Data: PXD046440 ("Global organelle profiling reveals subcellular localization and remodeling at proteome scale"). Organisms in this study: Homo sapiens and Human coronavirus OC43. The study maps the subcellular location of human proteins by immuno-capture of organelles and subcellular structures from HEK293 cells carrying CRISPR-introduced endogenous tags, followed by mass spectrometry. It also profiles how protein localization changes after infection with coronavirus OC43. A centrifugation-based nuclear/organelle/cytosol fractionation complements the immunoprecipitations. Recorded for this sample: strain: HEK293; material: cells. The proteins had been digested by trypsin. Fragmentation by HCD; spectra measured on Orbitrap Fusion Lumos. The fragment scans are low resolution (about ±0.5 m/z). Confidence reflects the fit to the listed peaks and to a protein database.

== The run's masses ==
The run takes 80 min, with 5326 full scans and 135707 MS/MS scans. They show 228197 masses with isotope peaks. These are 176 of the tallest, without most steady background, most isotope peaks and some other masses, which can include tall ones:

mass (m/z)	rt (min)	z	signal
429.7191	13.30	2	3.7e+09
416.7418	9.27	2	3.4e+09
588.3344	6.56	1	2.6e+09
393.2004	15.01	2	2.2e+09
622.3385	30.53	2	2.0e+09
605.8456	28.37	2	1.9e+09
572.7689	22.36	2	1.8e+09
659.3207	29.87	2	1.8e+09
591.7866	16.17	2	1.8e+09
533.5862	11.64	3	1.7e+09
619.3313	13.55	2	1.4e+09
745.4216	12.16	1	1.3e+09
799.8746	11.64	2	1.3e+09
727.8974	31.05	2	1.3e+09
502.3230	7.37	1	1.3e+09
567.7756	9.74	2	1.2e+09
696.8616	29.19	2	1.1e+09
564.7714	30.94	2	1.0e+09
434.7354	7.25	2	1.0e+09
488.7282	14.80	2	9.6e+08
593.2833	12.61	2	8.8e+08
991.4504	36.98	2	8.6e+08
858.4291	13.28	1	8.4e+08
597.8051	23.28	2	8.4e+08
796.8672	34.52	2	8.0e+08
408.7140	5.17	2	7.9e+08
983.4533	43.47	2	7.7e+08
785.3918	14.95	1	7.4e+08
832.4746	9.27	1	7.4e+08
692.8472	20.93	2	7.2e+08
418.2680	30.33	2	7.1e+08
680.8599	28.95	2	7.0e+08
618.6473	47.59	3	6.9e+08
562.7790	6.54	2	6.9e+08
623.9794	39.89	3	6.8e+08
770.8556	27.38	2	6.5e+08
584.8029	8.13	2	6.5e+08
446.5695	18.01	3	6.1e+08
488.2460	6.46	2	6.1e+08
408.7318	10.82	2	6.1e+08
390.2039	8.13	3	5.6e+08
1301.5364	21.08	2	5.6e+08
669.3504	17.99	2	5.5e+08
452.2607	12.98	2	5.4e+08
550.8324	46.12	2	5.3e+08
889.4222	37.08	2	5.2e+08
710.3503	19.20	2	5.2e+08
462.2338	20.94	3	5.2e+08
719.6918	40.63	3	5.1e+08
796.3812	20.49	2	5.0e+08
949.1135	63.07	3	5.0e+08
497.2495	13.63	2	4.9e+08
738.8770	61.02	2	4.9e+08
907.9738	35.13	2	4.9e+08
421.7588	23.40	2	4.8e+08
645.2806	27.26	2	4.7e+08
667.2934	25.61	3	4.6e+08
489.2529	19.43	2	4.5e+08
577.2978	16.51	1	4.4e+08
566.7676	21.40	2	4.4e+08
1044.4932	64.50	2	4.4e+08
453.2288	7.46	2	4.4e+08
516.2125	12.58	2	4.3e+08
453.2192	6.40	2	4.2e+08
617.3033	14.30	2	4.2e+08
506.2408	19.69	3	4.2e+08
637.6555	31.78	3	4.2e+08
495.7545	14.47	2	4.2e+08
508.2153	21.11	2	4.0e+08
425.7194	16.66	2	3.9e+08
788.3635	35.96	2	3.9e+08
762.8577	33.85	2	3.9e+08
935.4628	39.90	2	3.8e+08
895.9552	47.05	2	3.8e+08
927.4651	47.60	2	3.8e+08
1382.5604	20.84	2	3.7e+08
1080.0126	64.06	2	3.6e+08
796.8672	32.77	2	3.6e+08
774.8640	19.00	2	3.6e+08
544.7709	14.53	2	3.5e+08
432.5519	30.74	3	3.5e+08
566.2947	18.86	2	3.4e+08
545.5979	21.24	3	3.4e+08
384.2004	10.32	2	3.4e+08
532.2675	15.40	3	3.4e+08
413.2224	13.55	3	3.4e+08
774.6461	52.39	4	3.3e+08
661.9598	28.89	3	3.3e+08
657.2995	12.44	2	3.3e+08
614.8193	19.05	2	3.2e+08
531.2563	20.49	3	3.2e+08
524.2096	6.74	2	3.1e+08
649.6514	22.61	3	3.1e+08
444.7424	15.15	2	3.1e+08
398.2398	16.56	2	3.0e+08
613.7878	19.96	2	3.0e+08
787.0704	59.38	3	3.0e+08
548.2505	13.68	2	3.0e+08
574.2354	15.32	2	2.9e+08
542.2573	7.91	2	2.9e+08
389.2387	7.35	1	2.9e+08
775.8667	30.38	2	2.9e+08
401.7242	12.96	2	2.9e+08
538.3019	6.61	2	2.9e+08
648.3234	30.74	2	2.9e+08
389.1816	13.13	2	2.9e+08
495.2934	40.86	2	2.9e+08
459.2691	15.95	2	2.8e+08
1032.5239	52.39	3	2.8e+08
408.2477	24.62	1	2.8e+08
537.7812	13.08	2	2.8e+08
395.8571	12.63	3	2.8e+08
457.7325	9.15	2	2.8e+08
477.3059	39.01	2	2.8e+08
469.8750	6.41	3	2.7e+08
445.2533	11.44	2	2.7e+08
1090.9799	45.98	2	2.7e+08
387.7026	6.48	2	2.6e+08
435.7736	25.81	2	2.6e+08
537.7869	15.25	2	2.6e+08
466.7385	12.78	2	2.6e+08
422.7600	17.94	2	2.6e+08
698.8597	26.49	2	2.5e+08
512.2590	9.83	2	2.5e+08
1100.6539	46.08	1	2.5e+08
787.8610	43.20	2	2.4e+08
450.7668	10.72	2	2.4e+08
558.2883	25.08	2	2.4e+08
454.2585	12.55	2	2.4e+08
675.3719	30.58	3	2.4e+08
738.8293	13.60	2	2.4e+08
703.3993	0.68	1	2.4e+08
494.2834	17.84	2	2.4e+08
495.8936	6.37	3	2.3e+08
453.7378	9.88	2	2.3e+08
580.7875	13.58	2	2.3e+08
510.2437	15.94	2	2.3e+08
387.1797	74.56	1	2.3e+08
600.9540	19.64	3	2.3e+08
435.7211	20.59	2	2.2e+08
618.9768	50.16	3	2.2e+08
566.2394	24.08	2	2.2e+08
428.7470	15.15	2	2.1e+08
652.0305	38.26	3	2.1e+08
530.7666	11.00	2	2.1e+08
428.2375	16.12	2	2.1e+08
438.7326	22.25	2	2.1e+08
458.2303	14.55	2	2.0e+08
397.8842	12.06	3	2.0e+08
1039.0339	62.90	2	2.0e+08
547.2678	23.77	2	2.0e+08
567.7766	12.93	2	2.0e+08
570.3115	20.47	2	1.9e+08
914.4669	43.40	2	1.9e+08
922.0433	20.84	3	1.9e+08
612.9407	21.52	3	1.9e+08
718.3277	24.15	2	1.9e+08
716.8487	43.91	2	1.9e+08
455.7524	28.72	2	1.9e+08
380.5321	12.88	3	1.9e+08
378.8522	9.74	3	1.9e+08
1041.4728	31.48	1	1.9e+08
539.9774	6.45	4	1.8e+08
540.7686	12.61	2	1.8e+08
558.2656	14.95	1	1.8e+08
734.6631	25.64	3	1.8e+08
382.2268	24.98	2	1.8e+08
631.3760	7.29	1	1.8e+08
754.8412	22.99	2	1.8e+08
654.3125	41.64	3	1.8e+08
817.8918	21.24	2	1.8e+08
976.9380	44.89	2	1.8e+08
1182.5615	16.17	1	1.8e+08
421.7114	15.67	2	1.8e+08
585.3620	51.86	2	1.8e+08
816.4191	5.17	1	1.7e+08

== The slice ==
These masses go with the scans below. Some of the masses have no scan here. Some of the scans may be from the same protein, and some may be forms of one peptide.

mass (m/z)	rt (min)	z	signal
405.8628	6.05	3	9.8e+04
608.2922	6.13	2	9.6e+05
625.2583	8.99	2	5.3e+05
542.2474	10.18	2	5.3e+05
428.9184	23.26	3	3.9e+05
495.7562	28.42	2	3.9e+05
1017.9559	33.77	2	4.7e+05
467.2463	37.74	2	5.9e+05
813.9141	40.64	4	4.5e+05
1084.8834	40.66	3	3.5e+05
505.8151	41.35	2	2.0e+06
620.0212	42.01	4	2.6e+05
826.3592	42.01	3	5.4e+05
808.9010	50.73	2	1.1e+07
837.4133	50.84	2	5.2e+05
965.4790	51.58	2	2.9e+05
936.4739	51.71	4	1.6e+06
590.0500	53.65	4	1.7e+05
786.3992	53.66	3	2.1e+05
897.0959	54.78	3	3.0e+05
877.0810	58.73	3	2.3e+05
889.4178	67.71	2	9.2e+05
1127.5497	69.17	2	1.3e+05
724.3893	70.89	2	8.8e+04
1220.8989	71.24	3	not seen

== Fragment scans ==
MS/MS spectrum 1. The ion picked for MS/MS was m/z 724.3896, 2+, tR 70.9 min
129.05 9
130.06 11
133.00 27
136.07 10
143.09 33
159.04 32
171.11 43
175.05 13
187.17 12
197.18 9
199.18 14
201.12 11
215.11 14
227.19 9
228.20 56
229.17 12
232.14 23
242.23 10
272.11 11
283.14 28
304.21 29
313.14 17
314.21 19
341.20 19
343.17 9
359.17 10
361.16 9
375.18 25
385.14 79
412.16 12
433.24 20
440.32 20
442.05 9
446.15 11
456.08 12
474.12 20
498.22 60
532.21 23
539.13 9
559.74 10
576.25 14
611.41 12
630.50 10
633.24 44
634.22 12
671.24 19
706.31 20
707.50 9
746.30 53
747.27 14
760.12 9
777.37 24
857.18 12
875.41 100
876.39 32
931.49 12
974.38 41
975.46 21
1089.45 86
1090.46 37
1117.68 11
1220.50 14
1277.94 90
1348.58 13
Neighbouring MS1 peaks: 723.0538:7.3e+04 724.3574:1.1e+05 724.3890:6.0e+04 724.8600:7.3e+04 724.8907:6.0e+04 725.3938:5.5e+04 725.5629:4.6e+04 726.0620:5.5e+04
Assignments: 341.20 (y3+ +PPK), 456.08 (y4+ +D), 706.31 (y6+ +LH), 532.21 (y9++ +LPM[+15.9949]), 385.14 (b3+ +EVR), 498.22 (b4+ +L), 129.05 (y1-H2O+), 130.06 (y1-NH3+), 576.25 (y5-NH3+), 974.38 (b8-H2O+), 1089.45 (b9-H2O+), 201.12 (a2+), 707.50 (y6+ 13C), 1090.46 (b9-H2O+ 13C)
Potential peptides:
* EVRLPM[+15.9949]LHDPPK (70%)
* other (30%)
Source protein: Zinc finger protein 512B (ZNF512B, Q96KM6), if the peptide is right

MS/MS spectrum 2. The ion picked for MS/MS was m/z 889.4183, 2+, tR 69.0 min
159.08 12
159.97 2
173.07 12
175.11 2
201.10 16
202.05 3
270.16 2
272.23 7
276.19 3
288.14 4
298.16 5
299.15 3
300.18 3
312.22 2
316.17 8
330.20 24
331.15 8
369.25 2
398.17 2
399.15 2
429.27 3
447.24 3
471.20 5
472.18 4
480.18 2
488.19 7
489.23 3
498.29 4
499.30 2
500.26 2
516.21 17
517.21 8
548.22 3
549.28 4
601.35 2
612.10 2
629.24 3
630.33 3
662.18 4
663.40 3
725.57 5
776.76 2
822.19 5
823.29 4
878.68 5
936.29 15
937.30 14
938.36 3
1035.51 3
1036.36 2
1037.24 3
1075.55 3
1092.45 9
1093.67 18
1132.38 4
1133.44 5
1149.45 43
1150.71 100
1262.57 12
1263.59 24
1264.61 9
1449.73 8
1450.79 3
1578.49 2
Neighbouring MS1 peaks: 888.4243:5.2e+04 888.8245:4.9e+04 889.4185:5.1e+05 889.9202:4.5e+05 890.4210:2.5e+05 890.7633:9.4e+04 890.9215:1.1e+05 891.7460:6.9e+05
Assignments: 175.11 (y1+ +R), 331.15 (y2+ +R), 517.21 (y4+ +GE), 1092.45 (y9+), 1262.57 (y11+ +GL), 300.18 (b3+ +EGL), 516.21 (b5+ +DT), 498.29 (b5-H2O+), 159.08 (a2+), 272.23 (a3+), 488.19 (a5+)
Potential peptides:
* EGLDTGLQGMC[+57.0215]VGERR (75%)
* EGLDTLGQGMC[+57.0215]VGERR (10%)
* other (15%)
These differ by one swap of neighbours.
Source protein: Peptidyl-prolyl cis-trans isomerase FKBP10 (FKBP10, Q96AY3), if the peptide is right

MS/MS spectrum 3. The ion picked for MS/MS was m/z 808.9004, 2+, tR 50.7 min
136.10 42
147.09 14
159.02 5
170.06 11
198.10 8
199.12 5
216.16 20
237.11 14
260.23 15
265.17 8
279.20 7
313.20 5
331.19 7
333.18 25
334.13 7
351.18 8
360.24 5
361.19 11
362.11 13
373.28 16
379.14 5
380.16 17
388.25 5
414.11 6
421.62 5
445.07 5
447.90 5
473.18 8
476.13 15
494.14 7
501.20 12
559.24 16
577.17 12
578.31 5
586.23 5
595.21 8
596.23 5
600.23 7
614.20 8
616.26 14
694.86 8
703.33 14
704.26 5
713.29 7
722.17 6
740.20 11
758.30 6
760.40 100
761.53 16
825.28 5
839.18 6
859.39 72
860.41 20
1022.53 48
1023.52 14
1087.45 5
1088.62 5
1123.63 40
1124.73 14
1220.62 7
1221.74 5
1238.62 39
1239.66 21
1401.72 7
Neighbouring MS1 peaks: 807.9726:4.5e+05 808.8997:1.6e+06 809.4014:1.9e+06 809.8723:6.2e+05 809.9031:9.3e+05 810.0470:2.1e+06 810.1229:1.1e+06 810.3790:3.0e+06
Assignments: 147.09 (y1+ +K), 260.23 (y2+ +I), 373.28 (y3+ +L), 559.24 (y4+ +W), 616.26 (y5+ +G), 703.33 (y6+ +S), 760.40 (y7+ +G), 859.39 (y8+ +V), 1022.53 (y9+ +Y), 1123.63 (y10+ +T), 1238.62 (y11+ +D), 1401.72 (y12+ +Y), 216.16 (b3+ +GGT), 379.14 (b4+ +Y), 494.14 (b5+ +D), 595.21 (b6+ +T), 758.30 (b7+ +Y), 1220.62 (y11-H2O+), 198.10 (b3-H2O+), 361.19 (b4-H2O+), 362.11 (b4-NH3+), 476.13 (b5-H2O+), 577.17 (b6-H2O+), 740.20 (b7-H2O+), 351.18 (a4+), 136.10 (immonium Y), 159.02 (immonium W), 578.31 (b6-H2O+ 13C), 704.26 (y6+ 13C), 761.53 (y7+ 13C), 860.41 (y8+ 13C), 1023.52 (y9+ 13C), 1124.73 (y10+ 13C), 1221.74 (y11-H2O+ 13C), 1239.66 (y11+ 13C)
Potential peptides:
* GGTYDTYVGSGWLIK (99%)
Source protein: Peptidyl-prolyl cis-trans isomerase FKBP10 (FKBP10, Q96AY3)

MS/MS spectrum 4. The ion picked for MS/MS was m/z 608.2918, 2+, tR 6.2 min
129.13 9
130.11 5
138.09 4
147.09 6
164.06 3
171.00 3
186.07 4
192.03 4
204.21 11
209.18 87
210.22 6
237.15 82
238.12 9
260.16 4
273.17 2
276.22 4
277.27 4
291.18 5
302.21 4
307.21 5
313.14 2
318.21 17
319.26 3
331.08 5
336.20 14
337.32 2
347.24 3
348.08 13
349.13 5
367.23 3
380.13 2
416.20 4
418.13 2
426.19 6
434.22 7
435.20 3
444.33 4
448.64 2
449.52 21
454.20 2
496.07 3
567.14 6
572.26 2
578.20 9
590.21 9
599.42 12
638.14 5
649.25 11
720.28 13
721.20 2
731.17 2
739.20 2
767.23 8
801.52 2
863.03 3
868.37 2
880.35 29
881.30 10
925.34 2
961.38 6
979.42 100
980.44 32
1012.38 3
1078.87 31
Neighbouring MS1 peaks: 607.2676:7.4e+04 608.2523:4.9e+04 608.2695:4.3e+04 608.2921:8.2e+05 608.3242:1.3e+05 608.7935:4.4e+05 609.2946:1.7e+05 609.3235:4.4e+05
Assignments: 147.09 (y1+ +K), 204.21 (y2+ +G), 291.18 (y3+ +S), 348.08 (y4+ +G), 578.20 (y6+ +ET), 649.25 (y7+ +A), 720.28 (y8+ +A), 880.35 (y9+ +C[+57.0215]), 979.42 (y10+ +V), 1078.87 (y11+ +V), 237.15 (b2+ +HV), 336.20 (b3+ +V), 496.07 (b4+ +C[+57.0215]), 567.14 (b5+ +A), 638.14 (b6+ +A), 767.23 (b7+ +E), 868.37 (b8+ +T), 925.34 (b9+ +G), 1012.38 (b10+ +S), 129.13 (y1-H2O+), 186.07 (y2-H2O+), 273.17 (y3-H2O+), 331.08 (y4-NH3+), 961.38 (y10-H2O+), 318.21 (b3-H2O+), 209.18 (a2+), 599.42 (prec-H2O++), 721.20 (y8+ 13C), 881.30 (y9+ 13C), 980.44 (y10+ 13C)
Potential peptides:
* HVVC[+57.0215]AAETGSGK (99%)
Source protein: Probable ATP-dependent RNA helicase DDX28 (DDX28, Q9NUL7)

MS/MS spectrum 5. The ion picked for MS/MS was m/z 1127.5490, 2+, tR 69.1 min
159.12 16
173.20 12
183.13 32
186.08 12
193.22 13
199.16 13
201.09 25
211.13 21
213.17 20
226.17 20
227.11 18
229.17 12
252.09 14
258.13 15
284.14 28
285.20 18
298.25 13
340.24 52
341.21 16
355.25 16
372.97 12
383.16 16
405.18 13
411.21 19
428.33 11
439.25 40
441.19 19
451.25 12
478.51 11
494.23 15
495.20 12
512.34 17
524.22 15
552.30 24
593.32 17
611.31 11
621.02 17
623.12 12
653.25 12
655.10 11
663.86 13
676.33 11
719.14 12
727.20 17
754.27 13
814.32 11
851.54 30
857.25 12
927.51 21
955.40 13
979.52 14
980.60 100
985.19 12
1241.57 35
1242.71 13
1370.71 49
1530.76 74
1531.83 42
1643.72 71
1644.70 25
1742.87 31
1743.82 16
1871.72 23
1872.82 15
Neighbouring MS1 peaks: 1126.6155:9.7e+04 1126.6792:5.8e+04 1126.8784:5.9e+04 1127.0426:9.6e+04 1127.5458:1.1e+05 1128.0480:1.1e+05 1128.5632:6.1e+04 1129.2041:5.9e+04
Assignments: 451.25 (y3+ +YLR), 552.30 (y4+ +T), 623.12 (y5+ +A), 754.27 (y6+ +M), 980.60 (y8+ +PE), 1241.57 (y10+ +NF), 1370.71 (y11+ +E), 1530.76 (y12+ +C[+57.0215]), 1643.72 (y13+ +L), 1742.87 (y14+ +V), 1871.72 (y15+ +E), 173.20 (b2+ +AT), 383.16 (b4+ +PI), 512.34 (b5+ +E), 611.31 (b6+ +V), 252.09 (b3-H2O+), 494.23 (b5-H2O+), 593.32 (b6-H2O+), 355.25 (a4+), 1242.71 (y10+ 13C), 1531.83 (y12+ 13C), 1644.70 (y13+ 13C), 1743.82 (y14+ 13C), 1872.82 (y15+ 13C)
Potential peptides:
* ATPIEVLC[+57.0215]ENFPEMATYLR (99%)
Source protein: Casein kinase I isoform gamma-3 (CSNK1G3, Q9Y6M4)

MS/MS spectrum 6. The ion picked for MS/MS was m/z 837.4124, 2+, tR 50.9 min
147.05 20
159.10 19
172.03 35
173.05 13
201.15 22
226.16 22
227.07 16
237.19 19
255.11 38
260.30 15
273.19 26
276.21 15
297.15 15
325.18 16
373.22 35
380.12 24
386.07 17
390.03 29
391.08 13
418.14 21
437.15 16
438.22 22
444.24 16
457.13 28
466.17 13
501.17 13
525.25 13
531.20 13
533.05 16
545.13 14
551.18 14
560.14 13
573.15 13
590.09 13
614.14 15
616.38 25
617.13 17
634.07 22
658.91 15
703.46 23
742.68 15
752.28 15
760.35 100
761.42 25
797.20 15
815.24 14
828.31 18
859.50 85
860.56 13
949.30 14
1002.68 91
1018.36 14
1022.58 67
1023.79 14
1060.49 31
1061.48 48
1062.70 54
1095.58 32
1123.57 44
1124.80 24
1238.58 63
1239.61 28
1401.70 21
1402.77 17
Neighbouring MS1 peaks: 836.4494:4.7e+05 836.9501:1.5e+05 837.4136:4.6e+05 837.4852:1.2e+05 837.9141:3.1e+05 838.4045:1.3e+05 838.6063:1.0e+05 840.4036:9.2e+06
Compared with scan 3, this peptide measures about 57.02 Da heavier. Shared peaks include that scan's y5+, y6+, y7+, y8+, y9+, y10+, y11+ and y12+. Moved by the same mass: that scan's b3+ to 273.19, b5+ to 551.18, b7+ to 815.24.
Assignments: 147.05 (y1+ +K), 260.30 (y2+ +I), 373.22 (y3+ +L), 616.38 (y5+ +GW), 703.46 (y6+ +S), 760.35 (y7+ +G), 859.50 (y8+ +V), 1022.58 (y9+ +Y), 1123.57 (y10+ +T), 1238.58 (y11+ +D), 1401.70 (y12+ +Y), 172.03 (b2+ +[+57.0215]-GG), 273.19 (b3+ +T), 551.18 (b5+ +YD), 815.24 (b7+ +TY), 255.11 (b3-H2O+), 418.14 (b4-H2O+), 797.20 (b7-H2O+), 828.31 (prec-H2O++), 159.10 (immonium W), 761.42 (y7+ 13C), 860.56 (y8+ 13C), 1239.61 (y11+ 13C), 1402.77 (y12+ 13C)
Potential peptides:
* [+57.0215]-GGTYDTYVGSGWLIK (65%)
* other (35%)
Source protein: Peptidyl-prolyl cis-trans isomerase FKBP10 (FKBP10, Q96AY3), if the peptide is right

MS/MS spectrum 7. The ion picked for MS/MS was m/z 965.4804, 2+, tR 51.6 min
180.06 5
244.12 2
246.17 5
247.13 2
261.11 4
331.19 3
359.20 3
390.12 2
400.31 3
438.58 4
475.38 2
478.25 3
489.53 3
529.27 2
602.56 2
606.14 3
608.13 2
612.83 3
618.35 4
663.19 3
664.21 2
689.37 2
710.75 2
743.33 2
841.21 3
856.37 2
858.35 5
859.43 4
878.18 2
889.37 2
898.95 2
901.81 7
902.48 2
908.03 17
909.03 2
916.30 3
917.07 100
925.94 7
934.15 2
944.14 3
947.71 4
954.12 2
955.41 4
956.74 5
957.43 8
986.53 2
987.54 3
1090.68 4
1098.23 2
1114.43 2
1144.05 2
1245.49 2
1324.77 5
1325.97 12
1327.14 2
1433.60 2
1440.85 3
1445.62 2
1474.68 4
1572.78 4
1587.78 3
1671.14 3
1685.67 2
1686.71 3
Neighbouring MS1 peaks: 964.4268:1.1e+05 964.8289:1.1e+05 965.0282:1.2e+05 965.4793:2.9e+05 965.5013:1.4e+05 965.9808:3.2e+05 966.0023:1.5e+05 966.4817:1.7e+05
Assignments: 246.17 (y2+ +VK), 359.20 (y3+ +I), 618.35 (y6+ +GSD), 689.37 (y7+ +A), 889.37 (y9+ +SL), 1686.71 (y16+), 244.12 (b2+ +RS), 331.19 (b3+ +S), 841.21 (b7+), 400.31 (b4-H3PO4+), 529.27 (b5-H3PO4+), 743.33 (b7-H3PO4+), 856.37 (b8-H3PO4+), 1685.67 (b17-H3PO4+), 957.43 (prec-NH3++)
Potential peptides:
* RSSS[+79.9663]ETILSSLAGSDIVK (70%)
* RSSSET[+79.9663]ILSSLAGSDIVK (10%)
* RSS[+79.9663]SETILSSLAGSDIVK (10%)
* other (10%)
Same sequence; the site is what is uncertain.
Source protein: Cerebellar degeneration-related protein 2 (CDR2, Q01850)

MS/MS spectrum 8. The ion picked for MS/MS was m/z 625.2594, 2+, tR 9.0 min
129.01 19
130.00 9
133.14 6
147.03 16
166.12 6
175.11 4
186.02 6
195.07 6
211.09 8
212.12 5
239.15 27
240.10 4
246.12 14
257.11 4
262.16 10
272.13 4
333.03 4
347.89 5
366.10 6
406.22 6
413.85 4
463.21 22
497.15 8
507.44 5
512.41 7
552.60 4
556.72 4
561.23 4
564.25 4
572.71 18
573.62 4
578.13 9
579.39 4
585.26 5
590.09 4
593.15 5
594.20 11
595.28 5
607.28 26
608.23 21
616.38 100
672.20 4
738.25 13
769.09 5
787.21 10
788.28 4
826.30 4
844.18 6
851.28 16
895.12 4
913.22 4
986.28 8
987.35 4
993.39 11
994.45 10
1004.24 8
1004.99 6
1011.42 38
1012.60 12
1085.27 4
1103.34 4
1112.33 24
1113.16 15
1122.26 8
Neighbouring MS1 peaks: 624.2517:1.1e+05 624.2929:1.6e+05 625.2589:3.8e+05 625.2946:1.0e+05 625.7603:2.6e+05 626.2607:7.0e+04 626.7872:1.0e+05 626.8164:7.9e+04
Assignments: 147.03 (y1+ +K), 246.12 (y2+ +V), 406.22 (y3+ +C[+57.0215]), 463.21 (y4+ +G), 578.13 (y5+ +D), 738.25 (y6+ +C[+57.0215]), 851.28 (y7+ +L), 1011.42 (y8+ +C[+57.0215]), 1112.33 (y9+ +T), 556.72 (y9++), 239.15 (b2+ +HT), 672.20 (b5+ +C[+57.0215]LC[+57.0215]), 787.21 (b6+ +D), 844.18 (b7+ +G), 1004.24 (b8+ +C[+57.0215]), 1103.34 (b9+ +V), 129.01 (y1-H2O+), 561.23 (y5-NH3+), 993.39 (y8-H2O+), 826.30 (b7-H2O+), 986.28 (b8-H2O+), 1085.27 (b9-H2O+), 211.09 (a2+), 616.38 (prec-H2O++), 788.28 (b6+ 13C), 987.35 (b8-H2O+ 13C), 1012.60 (y8+ 13C), 1113.16 (y9+ 13C)
Potential peptides:
* HTC[+57.0215]LC[+57.0215]DGC[+57.0215]VK (99%)
Source protein: Cell growth regulator with RING finger domain protein 1 (CGRRF1, Q99675)

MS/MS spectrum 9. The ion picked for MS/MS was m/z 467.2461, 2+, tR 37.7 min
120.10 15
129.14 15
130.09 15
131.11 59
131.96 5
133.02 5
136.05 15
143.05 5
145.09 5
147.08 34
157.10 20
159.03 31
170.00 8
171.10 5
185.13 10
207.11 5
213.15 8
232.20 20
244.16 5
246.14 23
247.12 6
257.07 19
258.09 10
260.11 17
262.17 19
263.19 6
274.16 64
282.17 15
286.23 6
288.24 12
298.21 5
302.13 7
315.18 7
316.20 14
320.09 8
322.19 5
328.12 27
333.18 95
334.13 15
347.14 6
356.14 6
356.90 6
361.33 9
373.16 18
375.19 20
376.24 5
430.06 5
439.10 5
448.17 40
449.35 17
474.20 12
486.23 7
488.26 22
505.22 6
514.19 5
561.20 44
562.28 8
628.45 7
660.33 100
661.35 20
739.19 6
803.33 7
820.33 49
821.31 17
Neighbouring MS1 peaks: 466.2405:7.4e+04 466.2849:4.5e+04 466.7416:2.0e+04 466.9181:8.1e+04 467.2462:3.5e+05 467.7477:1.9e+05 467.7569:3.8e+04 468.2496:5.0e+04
Assignments: 147.08 (y1+ +K), 333.18 (y2+ +W), 448.17 (y3+ +D), 561.20 (y4+ +I), 660.33 (y5+ +V), 820.33 (y6+ +C[+57.0215]), 274.16 (b2+ +LC[+57.0215]), 373.16 (b3+ +V), 486.23 (b4+ +I), 129.14 (y1-H2O+), 315.18 (y2-H2O+), 316.20 (y2-NH3+), 803.33 (y6-NH3+), 257.07 (b2-NH3+), 356.14 (b3-NH3+), 246.14 (a2+), 159.03 (immonium W), 449.35 (y3+ 13C), 562.28 (y4+ 13C), 661.35 (y5+ 13C), 821.31 (y6+ 13C)
Potential peptides:
* LC[+57.0215]VIDWK (99%)
Source protein: Mitochondrial genome maintenance exonuclease 1 (MGME1, Q9BQP7)

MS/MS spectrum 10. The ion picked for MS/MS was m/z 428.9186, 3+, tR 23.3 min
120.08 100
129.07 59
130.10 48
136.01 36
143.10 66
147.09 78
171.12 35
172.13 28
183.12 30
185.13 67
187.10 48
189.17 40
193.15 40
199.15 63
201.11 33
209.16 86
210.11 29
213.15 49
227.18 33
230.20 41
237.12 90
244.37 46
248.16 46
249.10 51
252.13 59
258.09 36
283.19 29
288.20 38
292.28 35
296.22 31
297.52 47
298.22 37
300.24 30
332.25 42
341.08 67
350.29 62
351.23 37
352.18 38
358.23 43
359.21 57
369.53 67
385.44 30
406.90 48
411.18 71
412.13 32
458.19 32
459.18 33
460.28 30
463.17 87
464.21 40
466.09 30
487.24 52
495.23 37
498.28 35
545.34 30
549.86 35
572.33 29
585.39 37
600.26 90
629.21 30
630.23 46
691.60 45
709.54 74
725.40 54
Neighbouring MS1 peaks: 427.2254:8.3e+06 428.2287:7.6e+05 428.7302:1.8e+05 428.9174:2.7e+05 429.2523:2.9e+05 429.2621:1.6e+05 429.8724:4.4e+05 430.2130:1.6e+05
Assignments: 147.09 (y1+ +K), 358.23 (y3+ +NP), 495.23 (y4+ +H), 237.12 (b2+ +HV), 463.17 (b4+ +LL), 209.16 (a2+)
Potential peptides:
* HVLLIDVHNPK (99%)
Source protein: Peptidyl-prolyl cis-trans isomerase FKBP10 (FKBP10, Q96AY3)

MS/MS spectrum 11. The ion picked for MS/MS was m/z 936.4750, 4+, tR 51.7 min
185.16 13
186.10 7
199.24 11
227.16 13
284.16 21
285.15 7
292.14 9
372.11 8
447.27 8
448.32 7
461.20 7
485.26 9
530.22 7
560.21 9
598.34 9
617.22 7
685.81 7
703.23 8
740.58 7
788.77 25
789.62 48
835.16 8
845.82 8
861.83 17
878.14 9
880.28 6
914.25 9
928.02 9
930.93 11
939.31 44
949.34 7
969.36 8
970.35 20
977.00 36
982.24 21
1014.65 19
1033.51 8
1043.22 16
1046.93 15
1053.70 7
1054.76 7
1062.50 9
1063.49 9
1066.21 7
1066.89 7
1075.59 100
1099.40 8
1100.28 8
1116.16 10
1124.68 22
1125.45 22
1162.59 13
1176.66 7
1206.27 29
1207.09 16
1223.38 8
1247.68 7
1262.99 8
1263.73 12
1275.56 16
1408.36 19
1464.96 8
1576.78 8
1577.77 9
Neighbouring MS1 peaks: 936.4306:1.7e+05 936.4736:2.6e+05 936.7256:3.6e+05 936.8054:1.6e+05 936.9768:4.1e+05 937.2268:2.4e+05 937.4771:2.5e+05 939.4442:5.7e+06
Assignments: 740.58 (y12++), 1576.78 (y13+ +P), 845.82 (y14++ +L), 970.35 (y16++ +LH), 1099.40 (y19++ +LGS), 227.16 (b2+ +LI), 703.23 (b6+), 1033.51 (y18-H2O++), 372.11 (b3-H2O+), 199.24 (a2+), 1577.77 (y13+ 13C)
Potential peptides:
* LIYQGQLLGDDTQTLGSLHLPPNC[+57.0215]VLHC[+57.0215]HVSTR (90%)
Source protein: Transmembrane and ubiquitin-like domain-containing protein 1 (TMUB1, Q9BVT8)

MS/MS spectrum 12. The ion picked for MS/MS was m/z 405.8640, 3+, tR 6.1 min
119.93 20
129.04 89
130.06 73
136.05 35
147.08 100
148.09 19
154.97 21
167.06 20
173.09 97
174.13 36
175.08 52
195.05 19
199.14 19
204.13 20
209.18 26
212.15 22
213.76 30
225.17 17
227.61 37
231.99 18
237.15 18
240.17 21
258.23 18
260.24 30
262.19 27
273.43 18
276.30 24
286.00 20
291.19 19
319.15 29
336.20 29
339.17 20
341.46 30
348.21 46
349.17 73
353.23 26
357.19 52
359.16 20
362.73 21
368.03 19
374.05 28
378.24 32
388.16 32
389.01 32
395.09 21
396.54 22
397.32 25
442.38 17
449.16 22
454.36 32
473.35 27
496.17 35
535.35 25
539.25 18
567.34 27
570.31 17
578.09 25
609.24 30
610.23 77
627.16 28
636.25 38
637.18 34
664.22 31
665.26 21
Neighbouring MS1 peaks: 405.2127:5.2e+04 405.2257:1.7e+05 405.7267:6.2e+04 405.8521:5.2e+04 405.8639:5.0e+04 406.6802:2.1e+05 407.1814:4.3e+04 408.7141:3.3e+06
Same neutral mass as scan 4, in a different charge state and at about the same time. The peaks in common include that scan's b2+, b3+, b4+, b5+, y1+, y2+, y3+ and y4+.
Assignments: 147.08 (y1+ +K), 204.13 (y2+ +G), 291.19 (y3+ +S), 348.21 (y4+ +G), 449.16 (y5+ +T), 237.15 (b2+ +HV), 336.20 (b3+ +V), 496.17 (b4+ +C[+57.0215]), 567.34 (b5+ +A), 535.35 (b11++), 129.04 (y1-H2O+), 209.18 (a2+)
Potential peptides:
* HVVC[+57.0215]AAETGSGK (99%)
Source protein: Probable ATP-dependent RNA helicase DDX28 (DDX28, Q9NUL7)

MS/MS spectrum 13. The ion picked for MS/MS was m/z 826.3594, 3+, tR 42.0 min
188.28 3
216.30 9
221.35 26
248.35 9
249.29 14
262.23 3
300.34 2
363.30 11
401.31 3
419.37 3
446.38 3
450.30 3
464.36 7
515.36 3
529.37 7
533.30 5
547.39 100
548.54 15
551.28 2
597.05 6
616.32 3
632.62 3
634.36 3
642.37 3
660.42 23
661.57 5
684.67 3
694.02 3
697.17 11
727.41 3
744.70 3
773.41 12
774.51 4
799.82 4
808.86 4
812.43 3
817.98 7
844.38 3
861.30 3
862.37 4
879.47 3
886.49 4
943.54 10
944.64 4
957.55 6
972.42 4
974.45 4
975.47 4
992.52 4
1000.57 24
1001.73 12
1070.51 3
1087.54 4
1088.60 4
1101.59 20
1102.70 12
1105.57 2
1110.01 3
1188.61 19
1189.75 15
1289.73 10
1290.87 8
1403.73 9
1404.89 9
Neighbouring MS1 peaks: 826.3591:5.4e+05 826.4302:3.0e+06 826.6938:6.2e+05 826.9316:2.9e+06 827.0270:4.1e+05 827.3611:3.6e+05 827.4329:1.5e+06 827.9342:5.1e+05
Assignments: 248.35 (y2+ +TK), 363.30 (y5++ +QYW), 812.43 (y6+ +S), 972.42 (y7+ +C[+57.0215]), 697.17 (b13++), 547.39 (b6-H2O+), 548.54 (b6-H2O+ 13C)
Potential peptides:
* DGSPAHPHFMDAELC[+57.0215]SQYWTK (90%)
Source protein: Mitochondrial genome maintenance exonuclease 1 (MGME1, Q9BQP7)

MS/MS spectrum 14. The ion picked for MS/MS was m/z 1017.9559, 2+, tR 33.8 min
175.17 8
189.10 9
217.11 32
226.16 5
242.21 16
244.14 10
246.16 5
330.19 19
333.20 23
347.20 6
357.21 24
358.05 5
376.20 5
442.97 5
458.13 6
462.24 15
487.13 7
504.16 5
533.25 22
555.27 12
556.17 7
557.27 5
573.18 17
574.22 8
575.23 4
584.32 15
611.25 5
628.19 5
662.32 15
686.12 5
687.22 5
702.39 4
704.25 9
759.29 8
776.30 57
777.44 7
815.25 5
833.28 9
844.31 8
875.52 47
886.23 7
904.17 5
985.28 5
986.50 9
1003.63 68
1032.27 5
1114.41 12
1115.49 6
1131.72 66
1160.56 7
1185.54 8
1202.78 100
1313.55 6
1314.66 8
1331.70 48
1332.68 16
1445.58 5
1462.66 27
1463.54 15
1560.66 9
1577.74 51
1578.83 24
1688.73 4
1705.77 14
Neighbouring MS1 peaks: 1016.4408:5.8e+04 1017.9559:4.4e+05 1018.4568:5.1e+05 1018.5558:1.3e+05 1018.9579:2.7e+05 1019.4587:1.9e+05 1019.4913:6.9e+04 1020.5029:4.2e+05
Assignments: 175.17 (y1+ +R), 246.16 (y2+ +A), 333.20 (y3+ +S), 462.24 (y4+ +E), 533.25 (y5+ +A), 662.32 (y6+ +E), 776.30 (y7+ +N), 875.52 (y8+ +V), 1003.63 (y9+ +Q), 1131.72 (y10+ +Q), 1202.78 (y11+ +A), 1331.70 (y12+ +E), 1462.66 (y13+ +M), 1577.74 (y14+ +D), 1705.77 (y15+ +Q), 217.11 (b2+ +SE), 330.19 (b3+ +L), 458.13 (b4+ +Q), 573.18 (b5+ +D), 704.25 (b6+ +M), 833.28 (b7+ +E), 1160.56 (b10+ +AQQ), 759.29 (y7-NH3+), 986.50 (y9-NH3+), 1185.54 (y11-NH3+), 1313.55 (y12-H2O+), 1314.66 (y12-NH3+), 1445.58 (y13-NH3+), 1560.66 (y14-NH3+), 1688.73 (y15-NH3+), 844.31 (y15-H2O++), 555.27 (b5-H2O+), 687.22 (b6-NH3+), 815.25 (b7-H2O+), 189.10 (a2+), 574.22 (b5+ 13C), 777.44 (y7+ 13C), 1332.68 (y12+ 13C), 1463.54 (y13+ 13C), 1578.83 (y14+ 13C)
Potential peptides:
* SELQDMEAQQVNEAESAR (99%)
Source protein: Golgin subfamily A member 5 (GOLGA5, Q8TBA6)

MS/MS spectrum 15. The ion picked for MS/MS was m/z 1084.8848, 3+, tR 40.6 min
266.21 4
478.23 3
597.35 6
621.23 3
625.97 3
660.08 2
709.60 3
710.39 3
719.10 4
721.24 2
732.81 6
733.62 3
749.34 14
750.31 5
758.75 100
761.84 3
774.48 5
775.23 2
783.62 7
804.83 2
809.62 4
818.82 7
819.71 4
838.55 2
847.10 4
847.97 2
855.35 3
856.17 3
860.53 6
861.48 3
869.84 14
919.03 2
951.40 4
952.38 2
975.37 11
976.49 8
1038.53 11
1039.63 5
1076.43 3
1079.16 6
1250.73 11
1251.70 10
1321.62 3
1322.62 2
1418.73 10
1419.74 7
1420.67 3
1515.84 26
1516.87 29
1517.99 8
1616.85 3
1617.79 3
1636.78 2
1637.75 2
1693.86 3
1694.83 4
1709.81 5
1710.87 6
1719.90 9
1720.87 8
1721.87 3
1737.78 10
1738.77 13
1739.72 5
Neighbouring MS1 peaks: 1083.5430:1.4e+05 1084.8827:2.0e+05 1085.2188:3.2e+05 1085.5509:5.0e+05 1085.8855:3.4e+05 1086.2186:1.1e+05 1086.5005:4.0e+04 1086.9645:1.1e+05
Assignments: 597.35 (y5+), 951.40 (y8+ +PQE), 1038.53 (y9+ +S), 1250.73 (y11+ +PD), 625.97 (y11++), 1321.62 (y12+ +A), 1418.73 (y13+ +P), 1515.84 (y14+ +P), 758.75 (y14++), 1616.85 (y15+ +T), 621.23 (b6+), 749.34 (b7+ +Q), 975.37 (b9+ +PE), 732.81 (b14++), 1636.78 (b16+ +TA), 818.82 (b16++), 1737.78 (b17+ +T), 869.84 (b17++), 774.48 (b15-H2O++), 266.21 (a2+), 750.31 (b7+ 13C), 952.38 (y8+ 13C), 976.49 (b9+ 13C), 1039.63 (y9+ 13C), 1251.70 (y11+ 13C), 1322.62 (y12+ 13C), 1419.74 (y13+ 13C), 1516.87 (y14+ 13C), 1617.79 (y15+ 13C), 1637.75 (b16+ 13C), 1738.77 (b17+ 13C)
Potential peptides:
* HRGQAAQPEPSTGFTATPPAPDSPQEPLVLR (90%)
Source protein: Transmembrane and ubiquitin-like domain-containing protein 1 (TMUB1, Q9BVT8)

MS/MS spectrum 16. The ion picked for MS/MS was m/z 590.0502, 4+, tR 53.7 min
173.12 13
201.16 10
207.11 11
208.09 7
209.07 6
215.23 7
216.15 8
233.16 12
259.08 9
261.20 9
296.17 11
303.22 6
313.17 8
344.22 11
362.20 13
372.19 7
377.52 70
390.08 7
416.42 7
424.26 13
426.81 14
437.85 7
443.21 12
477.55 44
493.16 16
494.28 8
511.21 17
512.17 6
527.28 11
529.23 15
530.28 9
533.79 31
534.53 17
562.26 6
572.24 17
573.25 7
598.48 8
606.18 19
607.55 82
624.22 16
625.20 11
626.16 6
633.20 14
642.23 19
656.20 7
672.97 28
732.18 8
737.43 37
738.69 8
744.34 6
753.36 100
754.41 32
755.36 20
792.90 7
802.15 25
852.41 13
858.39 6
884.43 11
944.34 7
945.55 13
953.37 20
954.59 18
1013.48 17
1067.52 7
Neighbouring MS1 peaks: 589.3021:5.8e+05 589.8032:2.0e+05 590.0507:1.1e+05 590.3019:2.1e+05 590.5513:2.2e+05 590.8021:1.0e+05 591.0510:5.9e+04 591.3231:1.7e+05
Assignments: 303.22 (y2+ +RK), 527.28 (y4+ +SH), 656.20 (y5+ +E), 753.36 (y6+ +P), 377.52 (y6++), 852.41 (y7+ +V), 426.81 (y7++), 953.37 (y8+ +T), 477.55 (y8++), 533.79 (y9++ +L), 607.55 (y10++ +F), 672.97 (y11++ +M), 737.43 (y12++ +E), 802.15 (y13++ +E), 858.39 (y14++ +L), 529.23 (b5+), 642.23 (b6+ +L), 884.43 (b8+ +LE), 1013.48 (b9+ +E), 598.48 (y10-H2O++), 792.90 (y13-H2O++), 296.17 (b3-H2O+), 511.21 (b5-H2O+), 624.22 (b6-H2O+), 744.34 (b13-H2O++), 754.41 (y6+ 13C)
Potential peptides:
* EPSQSLLEEMFLTVPESHRK (99%)
Source protein: Cerebellar degeneration-related protein 2 (CDR2, Q01850)

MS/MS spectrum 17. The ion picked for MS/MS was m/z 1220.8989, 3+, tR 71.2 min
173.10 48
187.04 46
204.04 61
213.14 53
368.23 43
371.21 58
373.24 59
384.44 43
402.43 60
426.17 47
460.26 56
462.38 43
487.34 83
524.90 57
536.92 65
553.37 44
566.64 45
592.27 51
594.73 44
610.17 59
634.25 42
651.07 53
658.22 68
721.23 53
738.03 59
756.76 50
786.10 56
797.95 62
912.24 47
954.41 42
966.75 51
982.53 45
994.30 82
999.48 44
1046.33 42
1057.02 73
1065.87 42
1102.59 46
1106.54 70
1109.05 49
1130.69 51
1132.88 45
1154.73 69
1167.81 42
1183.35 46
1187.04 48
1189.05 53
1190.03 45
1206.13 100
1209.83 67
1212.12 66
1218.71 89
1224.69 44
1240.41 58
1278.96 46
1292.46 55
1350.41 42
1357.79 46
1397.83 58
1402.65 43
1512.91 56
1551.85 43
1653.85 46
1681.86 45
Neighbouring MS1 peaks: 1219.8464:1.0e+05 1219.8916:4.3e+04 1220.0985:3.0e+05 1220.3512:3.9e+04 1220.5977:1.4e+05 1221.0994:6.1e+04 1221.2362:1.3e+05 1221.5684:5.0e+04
Assignments: no ion series assigned
Potential peptides: unassigned

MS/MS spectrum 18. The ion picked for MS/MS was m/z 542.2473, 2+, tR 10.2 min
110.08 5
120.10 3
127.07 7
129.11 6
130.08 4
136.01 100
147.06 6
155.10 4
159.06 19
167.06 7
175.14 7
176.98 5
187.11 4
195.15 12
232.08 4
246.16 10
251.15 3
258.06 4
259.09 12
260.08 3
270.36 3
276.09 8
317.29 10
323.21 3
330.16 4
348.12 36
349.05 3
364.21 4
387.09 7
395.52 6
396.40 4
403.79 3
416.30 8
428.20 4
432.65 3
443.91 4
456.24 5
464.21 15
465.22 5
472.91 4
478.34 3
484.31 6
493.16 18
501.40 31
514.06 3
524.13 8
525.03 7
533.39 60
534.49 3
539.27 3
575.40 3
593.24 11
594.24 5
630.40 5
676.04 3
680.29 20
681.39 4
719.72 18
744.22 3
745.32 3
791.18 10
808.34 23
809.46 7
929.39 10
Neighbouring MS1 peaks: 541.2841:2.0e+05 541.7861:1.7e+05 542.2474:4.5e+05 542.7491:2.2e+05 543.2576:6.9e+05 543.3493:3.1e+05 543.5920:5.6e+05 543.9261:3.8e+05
Assignments: 175.14 (y1+ +R), 246.16 (y2+ +A), 317.29 (y3+ +A), 464.21 (y4+ +F), 593.24 (y5+ +E), 680.29 (y6+ +S), 808.34 (y7+ +Q), 276.09 (b2+ +QM[+15.9949]), 258.06 (b2-H2O+), 259.09 (b2-NH3+), 387.09 (b3-NH3+), 533.39 (prec-H2O++), 120.10 (immonium F), 465.22 (y4+ 13C), 594.24 (y5+ 13C), 681.39 (y6+ 13C), 809.46 (y7+ 13C)
Potential peptides:
* QM[+15.9949]QSEFAAR (99%)
Source protein: Golgin subfamily A member 5 (GOLGA5, Q8TBA6)

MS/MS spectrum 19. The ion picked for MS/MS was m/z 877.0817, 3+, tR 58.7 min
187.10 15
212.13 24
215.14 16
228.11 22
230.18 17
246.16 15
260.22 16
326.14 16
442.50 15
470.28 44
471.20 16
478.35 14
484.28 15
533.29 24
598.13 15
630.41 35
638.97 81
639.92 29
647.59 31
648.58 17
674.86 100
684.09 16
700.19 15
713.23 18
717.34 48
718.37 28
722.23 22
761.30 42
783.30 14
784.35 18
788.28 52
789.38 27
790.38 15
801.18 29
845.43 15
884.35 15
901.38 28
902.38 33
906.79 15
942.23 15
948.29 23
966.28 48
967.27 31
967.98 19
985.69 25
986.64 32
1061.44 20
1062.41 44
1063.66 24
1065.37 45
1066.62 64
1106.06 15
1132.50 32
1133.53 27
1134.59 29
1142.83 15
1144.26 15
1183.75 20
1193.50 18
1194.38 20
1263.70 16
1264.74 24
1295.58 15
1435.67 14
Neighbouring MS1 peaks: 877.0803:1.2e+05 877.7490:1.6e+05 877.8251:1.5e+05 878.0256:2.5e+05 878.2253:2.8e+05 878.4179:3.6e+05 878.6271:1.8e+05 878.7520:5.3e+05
Assignments: 260.22 (y2+ +LK), 187.10 (y3++ +L), 470.28 (y4+ +P), 630.41 (y5+ +C[+57.0215]), 717.34 (y6+ +S), 788.28 (y7+ +A), 901.38 (y8+ +L), 1061.44 (y9+ +C[+57.0215]), 1132.50 (y10+ +A), 1435.67 (y13+ +TAM), 783.30 (y14++ +Q[+0.9840]), 722.23 (b6+), 966.28 (b8+ +ED), 1065.37 (b9+ +V), 533.29 (b9++), 1194.38 (b10+ +Q[+0.9840]), 1295.58 (b11+ +T), 684.09 (b12++ +A), 674.86 (b12-H2O++), 471.20 (y4+ 13C), 789.38 (y7+ 13C), 967.27 (b8+ 13C), 1133.53 (y10+ 13C)
Potential peptides:
* HVVQEEEDVQ[+0.9840]TAMAC[+57.0215]LASC[+57.0215]PLLK (90%)
Source protein: Vacuolar protein sorting-associated protein 18 homolog (VPS18, Q9P253)

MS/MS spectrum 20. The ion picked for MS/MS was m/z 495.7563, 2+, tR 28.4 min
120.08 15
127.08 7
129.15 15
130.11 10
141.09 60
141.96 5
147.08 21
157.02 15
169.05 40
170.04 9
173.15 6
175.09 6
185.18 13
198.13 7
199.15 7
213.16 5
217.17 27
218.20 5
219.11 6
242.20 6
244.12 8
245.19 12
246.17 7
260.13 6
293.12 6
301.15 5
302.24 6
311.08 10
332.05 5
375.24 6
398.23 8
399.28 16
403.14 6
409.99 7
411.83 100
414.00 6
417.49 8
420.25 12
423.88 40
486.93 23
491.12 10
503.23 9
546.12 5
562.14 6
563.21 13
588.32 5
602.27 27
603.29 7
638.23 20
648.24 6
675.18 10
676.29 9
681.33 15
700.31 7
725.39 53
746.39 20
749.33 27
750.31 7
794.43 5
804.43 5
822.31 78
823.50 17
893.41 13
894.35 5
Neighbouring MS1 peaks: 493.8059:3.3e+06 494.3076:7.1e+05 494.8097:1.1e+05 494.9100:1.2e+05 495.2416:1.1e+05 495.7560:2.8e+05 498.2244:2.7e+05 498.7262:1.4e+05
Assignments: 147.08 (y1+ +K), 260.13 (y2+ +L), 420.25 (y3+ +C[+57.0215]), 491.12 (y4+ +A), 638.23 (y5+ +F), 725.39 (y6+ +S), 822.31 (y7+ +P), 411.83 (y7++), 893.41 (y8+ +A), 169.05 (b2+ +PA), 129.15 (y1-H2O+), 242.20 (y2-H2O+), 804.43 (y7-H2O+), 141.09 (a2+), 486.93 (prec-H2O++), 120.08 (immonium F), 823.50 (y7+ 13C), 894.35 (y8+ 13C)
Potential peptides:
* PAPSFAC[+57.0215]LK (99%)
Source protein: Cerebellar degeneration-related protein 2 (CDR2, Q01850)

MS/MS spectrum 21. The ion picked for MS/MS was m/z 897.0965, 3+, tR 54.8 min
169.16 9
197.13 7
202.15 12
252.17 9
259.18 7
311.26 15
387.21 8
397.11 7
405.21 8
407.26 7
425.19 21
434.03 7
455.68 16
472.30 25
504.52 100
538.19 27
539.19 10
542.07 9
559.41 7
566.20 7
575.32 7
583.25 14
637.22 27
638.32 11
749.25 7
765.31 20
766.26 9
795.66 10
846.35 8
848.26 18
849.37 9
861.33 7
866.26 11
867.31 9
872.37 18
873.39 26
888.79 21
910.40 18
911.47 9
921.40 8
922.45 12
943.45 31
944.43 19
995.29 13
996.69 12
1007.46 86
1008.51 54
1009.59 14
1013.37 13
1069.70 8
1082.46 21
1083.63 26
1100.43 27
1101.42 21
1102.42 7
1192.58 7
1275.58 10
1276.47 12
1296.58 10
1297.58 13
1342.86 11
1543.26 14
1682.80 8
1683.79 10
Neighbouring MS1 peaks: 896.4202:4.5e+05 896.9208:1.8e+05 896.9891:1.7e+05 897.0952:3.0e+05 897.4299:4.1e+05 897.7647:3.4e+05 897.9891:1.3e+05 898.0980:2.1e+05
Assignments: 910.40 (y7+), 455.68 (y7++), 1007.46 (y8+ +P), 504.52 (y8++), 425.19 (b3+ +[+42.0106]-MNH), 538.19 (b4+ +I), 637.22 (b5+ +V), 765.31 (b6+ +Q), 866.26 (b7+ +T), 434.03 (b7++), 1013.37 (b8+ +F), 1100.43 (b9+ +S), 1296.58 (b11+ +PV), 749.25 (b13++ +NS), 1682.80 (b15+ +GQ), 1082.46 (b9-H2O+), 397.11 (a3+), 795.66 (y14++ or y21-H2O+++), 539.19 (b4+ 13C), 638.32 (b5+ 13C), 766.26 (b6+ 13C), 911.47 (y7+ 13C), 1008.51 (y8+ 13C), 1101.42 (b9+ 13C), 1683.79 (b15+ 13C)
Potential peptides:
* [+42.0106]-MNHIVQTFSPVNSGQPPNYEM[+15.9949]LK (99%)
Source protein: Interferon-induced transmembrane protein 2 (IFITM2, Q01629)

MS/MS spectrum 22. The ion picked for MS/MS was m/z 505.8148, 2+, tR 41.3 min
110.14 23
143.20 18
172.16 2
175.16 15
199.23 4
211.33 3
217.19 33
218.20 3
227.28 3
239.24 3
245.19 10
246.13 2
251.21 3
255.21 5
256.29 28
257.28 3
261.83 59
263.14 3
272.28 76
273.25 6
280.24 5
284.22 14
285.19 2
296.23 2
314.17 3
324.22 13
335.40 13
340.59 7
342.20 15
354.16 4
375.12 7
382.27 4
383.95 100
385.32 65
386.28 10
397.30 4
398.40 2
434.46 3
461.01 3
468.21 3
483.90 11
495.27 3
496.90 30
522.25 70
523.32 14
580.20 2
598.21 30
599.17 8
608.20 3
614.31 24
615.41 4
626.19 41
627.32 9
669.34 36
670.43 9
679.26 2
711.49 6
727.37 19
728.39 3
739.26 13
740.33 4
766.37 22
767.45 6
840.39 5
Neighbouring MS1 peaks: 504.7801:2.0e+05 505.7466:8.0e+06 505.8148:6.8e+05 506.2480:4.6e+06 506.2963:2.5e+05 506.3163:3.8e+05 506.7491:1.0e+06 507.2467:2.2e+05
Assignments: 175.16 (y1+ +R), 272.28 (y2+ +P), 385.32 (y3+ +L), 626.19 (b5+), 739.26 (b6+ +L), 766.37 (y6-NH3+), 324.22 (b3-NH3+), 608.20 (b5-H2O+), 496.90 (prec-H2O++), 386.28 (y3+ 13C), 627.32 (b5+ 13C), 740.33 (b6+ 13C), 767.45 (y6-NH3+ 13C)
Potential peptides:
* RALRELPR (95%)
Source protein: Isoform 2 of Septin-5 (SEPTIN5, Q99719-2)

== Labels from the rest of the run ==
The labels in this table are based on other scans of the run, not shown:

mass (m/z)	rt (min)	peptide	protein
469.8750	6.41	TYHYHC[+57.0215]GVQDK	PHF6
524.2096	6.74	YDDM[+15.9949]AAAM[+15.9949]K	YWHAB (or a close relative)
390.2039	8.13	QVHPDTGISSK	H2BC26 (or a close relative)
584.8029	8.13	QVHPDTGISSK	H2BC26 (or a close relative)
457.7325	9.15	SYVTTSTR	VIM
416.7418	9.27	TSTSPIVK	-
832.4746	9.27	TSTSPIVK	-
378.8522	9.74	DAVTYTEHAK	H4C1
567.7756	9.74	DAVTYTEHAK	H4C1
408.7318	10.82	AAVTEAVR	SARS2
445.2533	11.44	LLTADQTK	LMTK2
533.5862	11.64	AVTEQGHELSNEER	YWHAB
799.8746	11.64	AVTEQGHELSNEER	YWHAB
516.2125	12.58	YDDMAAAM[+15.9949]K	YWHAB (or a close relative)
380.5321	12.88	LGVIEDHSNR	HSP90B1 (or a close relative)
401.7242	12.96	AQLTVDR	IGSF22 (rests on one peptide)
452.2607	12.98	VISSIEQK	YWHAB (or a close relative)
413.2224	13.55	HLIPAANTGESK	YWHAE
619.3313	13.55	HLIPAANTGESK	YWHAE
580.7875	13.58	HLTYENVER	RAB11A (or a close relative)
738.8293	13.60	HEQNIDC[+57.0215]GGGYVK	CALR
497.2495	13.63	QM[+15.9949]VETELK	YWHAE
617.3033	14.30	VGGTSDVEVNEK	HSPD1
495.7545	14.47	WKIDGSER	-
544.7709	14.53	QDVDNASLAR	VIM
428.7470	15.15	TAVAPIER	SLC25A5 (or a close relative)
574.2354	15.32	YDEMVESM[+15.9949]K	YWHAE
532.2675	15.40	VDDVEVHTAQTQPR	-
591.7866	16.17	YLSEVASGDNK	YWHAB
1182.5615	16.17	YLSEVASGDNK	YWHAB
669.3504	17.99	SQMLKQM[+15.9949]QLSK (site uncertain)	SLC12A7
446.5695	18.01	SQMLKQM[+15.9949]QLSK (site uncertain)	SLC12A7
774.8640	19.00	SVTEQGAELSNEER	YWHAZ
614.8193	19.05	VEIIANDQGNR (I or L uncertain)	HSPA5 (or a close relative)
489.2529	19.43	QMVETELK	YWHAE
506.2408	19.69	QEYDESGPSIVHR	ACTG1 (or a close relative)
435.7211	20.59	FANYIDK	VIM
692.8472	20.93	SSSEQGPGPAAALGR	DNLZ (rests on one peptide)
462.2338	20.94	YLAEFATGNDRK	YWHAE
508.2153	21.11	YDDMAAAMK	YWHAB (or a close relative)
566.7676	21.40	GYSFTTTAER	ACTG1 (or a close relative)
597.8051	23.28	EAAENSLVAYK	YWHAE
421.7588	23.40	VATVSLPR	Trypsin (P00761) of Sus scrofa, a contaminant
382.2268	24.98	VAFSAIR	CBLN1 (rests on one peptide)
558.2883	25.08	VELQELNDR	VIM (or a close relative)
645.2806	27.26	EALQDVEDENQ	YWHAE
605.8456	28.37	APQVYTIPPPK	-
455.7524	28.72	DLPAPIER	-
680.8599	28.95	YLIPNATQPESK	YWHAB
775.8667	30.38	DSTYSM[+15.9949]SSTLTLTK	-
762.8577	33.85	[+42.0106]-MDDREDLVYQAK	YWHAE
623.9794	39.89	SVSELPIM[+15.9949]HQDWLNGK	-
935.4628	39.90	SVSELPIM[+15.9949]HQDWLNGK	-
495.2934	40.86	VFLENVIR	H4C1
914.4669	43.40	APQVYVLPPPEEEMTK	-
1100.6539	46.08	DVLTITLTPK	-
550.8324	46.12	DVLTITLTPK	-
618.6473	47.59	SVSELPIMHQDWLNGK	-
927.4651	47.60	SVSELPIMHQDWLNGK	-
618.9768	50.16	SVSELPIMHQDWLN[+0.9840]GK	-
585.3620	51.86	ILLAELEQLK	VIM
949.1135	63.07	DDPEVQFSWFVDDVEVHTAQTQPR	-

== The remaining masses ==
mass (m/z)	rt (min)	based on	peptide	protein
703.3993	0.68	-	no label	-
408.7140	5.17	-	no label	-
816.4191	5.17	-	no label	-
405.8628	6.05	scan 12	HVVC[+57.0215]AAETGSGK	DDX28
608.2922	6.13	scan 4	HVVC[+57.0215]AAETGSGK	DDX28
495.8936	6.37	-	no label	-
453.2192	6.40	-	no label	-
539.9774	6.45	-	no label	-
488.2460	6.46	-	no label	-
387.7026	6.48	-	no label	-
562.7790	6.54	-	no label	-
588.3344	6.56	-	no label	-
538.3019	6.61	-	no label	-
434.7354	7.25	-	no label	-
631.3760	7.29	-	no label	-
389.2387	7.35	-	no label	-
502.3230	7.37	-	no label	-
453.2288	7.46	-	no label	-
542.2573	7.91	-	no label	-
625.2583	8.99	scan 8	HTC[+57.0215]LC[+57.0215]DGC[+57.0215]VK	CGRRF1
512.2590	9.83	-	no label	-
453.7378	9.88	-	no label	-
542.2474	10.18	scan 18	QM[+15.9949]QSEFAAR	GOLGA5
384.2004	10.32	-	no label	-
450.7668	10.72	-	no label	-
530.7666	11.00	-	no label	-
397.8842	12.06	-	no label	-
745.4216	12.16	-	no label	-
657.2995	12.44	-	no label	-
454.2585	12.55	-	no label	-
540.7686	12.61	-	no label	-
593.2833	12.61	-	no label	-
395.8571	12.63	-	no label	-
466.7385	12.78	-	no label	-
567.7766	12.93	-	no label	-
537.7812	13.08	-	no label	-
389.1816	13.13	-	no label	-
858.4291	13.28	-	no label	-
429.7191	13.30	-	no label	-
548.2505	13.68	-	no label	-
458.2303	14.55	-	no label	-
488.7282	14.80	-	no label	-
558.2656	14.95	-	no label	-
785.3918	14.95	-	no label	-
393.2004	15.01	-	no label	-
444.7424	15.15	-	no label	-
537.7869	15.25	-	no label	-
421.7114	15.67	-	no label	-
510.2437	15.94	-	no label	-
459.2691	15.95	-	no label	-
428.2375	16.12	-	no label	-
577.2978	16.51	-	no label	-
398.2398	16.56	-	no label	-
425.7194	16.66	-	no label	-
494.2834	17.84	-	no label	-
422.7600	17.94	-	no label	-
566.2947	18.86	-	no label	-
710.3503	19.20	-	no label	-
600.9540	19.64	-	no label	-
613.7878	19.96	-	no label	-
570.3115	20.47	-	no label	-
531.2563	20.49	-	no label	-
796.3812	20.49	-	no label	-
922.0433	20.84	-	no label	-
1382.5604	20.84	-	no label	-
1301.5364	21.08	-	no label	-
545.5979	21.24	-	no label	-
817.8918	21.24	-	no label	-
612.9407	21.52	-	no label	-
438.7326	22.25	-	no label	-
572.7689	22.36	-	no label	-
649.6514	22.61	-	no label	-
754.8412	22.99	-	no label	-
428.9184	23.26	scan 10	HVLLIDVHNPK	FKBP10
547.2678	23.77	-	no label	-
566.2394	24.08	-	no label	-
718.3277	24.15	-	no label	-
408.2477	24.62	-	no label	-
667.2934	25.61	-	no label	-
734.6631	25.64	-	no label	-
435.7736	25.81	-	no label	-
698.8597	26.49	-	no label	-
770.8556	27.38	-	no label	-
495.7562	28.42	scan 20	PAPSFAC[+57.0215]LK	CDR2
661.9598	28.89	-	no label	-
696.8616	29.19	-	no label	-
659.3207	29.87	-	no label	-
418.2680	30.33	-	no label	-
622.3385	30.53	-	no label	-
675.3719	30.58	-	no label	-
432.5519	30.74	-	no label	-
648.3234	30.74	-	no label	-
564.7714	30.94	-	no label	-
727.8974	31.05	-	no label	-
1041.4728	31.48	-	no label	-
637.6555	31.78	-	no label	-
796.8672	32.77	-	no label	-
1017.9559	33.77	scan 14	SELQDMEAQQVNEAESAR	GOLGA5
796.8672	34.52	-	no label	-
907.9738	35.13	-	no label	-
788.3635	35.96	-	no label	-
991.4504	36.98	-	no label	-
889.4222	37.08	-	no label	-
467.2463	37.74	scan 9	LC[+57.0215]VIDWK	MGME1
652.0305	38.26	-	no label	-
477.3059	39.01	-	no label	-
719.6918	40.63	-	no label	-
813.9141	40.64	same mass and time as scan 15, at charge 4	HRGQAAQPEPSTGFTATPPAPDSPQEPLVLR	TMUB1
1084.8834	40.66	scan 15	HRGQAAQPEPSTGFTATPPAPDSPQEPLVLR	TMUB1
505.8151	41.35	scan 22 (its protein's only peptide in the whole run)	RALRELPR	SEPTIN5 (rests on one peptide)
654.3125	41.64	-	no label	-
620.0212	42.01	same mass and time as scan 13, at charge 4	DGSPAHPHFMDAELC[+57.0215]SQYWTK	MGME1
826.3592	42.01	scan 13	DGSPAHPHFMDAELC[+57.0215]SQYWTK	MGME1
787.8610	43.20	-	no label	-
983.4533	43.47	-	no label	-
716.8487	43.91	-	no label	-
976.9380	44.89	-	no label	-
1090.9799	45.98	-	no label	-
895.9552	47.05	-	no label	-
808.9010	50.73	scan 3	GGTYDTYVGSGWLIK	FKBP10
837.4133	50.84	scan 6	[+57.0215]-GGTYDTYVGSGWLIK (uncertain)	FKBP10, if the peptide is right
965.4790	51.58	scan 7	RSSS[+79.9663]ETILSSLAGSDIVK (site uncertain)	CDR2
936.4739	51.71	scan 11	LIYQGQLLGDDTQTLGSLHLPPNC[+57.0215]VLHC[+57.0215]HVSTR	TMUB1
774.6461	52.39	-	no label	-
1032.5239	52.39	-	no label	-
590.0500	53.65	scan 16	EPSQSLLEEMFLTVPESHRK	CDR2
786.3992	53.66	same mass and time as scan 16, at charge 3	EPSQSLLEEMFLTVPESHRK	CDR2
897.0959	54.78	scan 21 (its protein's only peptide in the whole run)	[+42.0106]-MNHIVQTFSPVNSGQPPNYEM[+15.9949]LK	IFITM2 (rests on one peptide)
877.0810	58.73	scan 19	HVVQEEEDVQ[+0.9840]TAMAC[+57.0215]LASC[+57.0215]PLLK	VPS18
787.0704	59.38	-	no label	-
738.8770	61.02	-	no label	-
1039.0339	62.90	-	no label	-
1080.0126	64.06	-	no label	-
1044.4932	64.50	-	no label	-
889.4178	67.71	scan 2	EGLDTGLQGMC[+57.0215]VGERR (uncertain)	FKBP10, if the peptide is right
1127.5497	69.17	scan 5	ATPIEVLC[+57.0215]ENFPEMATYLR	CSNK1G3
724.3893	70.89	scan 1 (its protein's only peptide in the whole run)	EVRLPM[+15.9949]LHDPPK (uncertain)	ZNF512B, if the peptide is right (rests on one peptide)
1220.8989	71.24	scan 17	no label	-
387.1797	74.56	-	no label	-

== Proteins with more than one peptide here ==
- Scans 3 and 10: 2 peptides of Peptidyl-prolyl cis-trans isomerase FKBP10 (FKBP10, Q96AY3). These scans cover residues 198-212 and 255-265 of its 582 residues. Scans 2 and 6 may belong here too.
- Scans 7, 16 and 20: 3 peptides of Cerebellar degeneration-related protein 2 (CDR2, Q01850). These scans cover residues 154-162, 285-304 and 308-325 of its 454 residues.
- Scans 9 and 13: 2 peptides of Mitochondrial genome maintenance exonuclease 1 (MGME1, Q9BQP7). These scans cover residues 247-253 and 300-320 of its 344 residues.
- Scans 11 and 15: 2 peptides of Transmembrane and ubiquitin-like domain-containing protein 1 (TMUB1, Q9BVT8). These scans cover residues 76-106 and 142-174 of its 246 residues.
- Scans 14 and 18: 2 peptides of Golgin subfamily A member 5 (GOLGA5, Q8TBA6). These scans cover residues 370-378 and 494-511 of its 731 residues.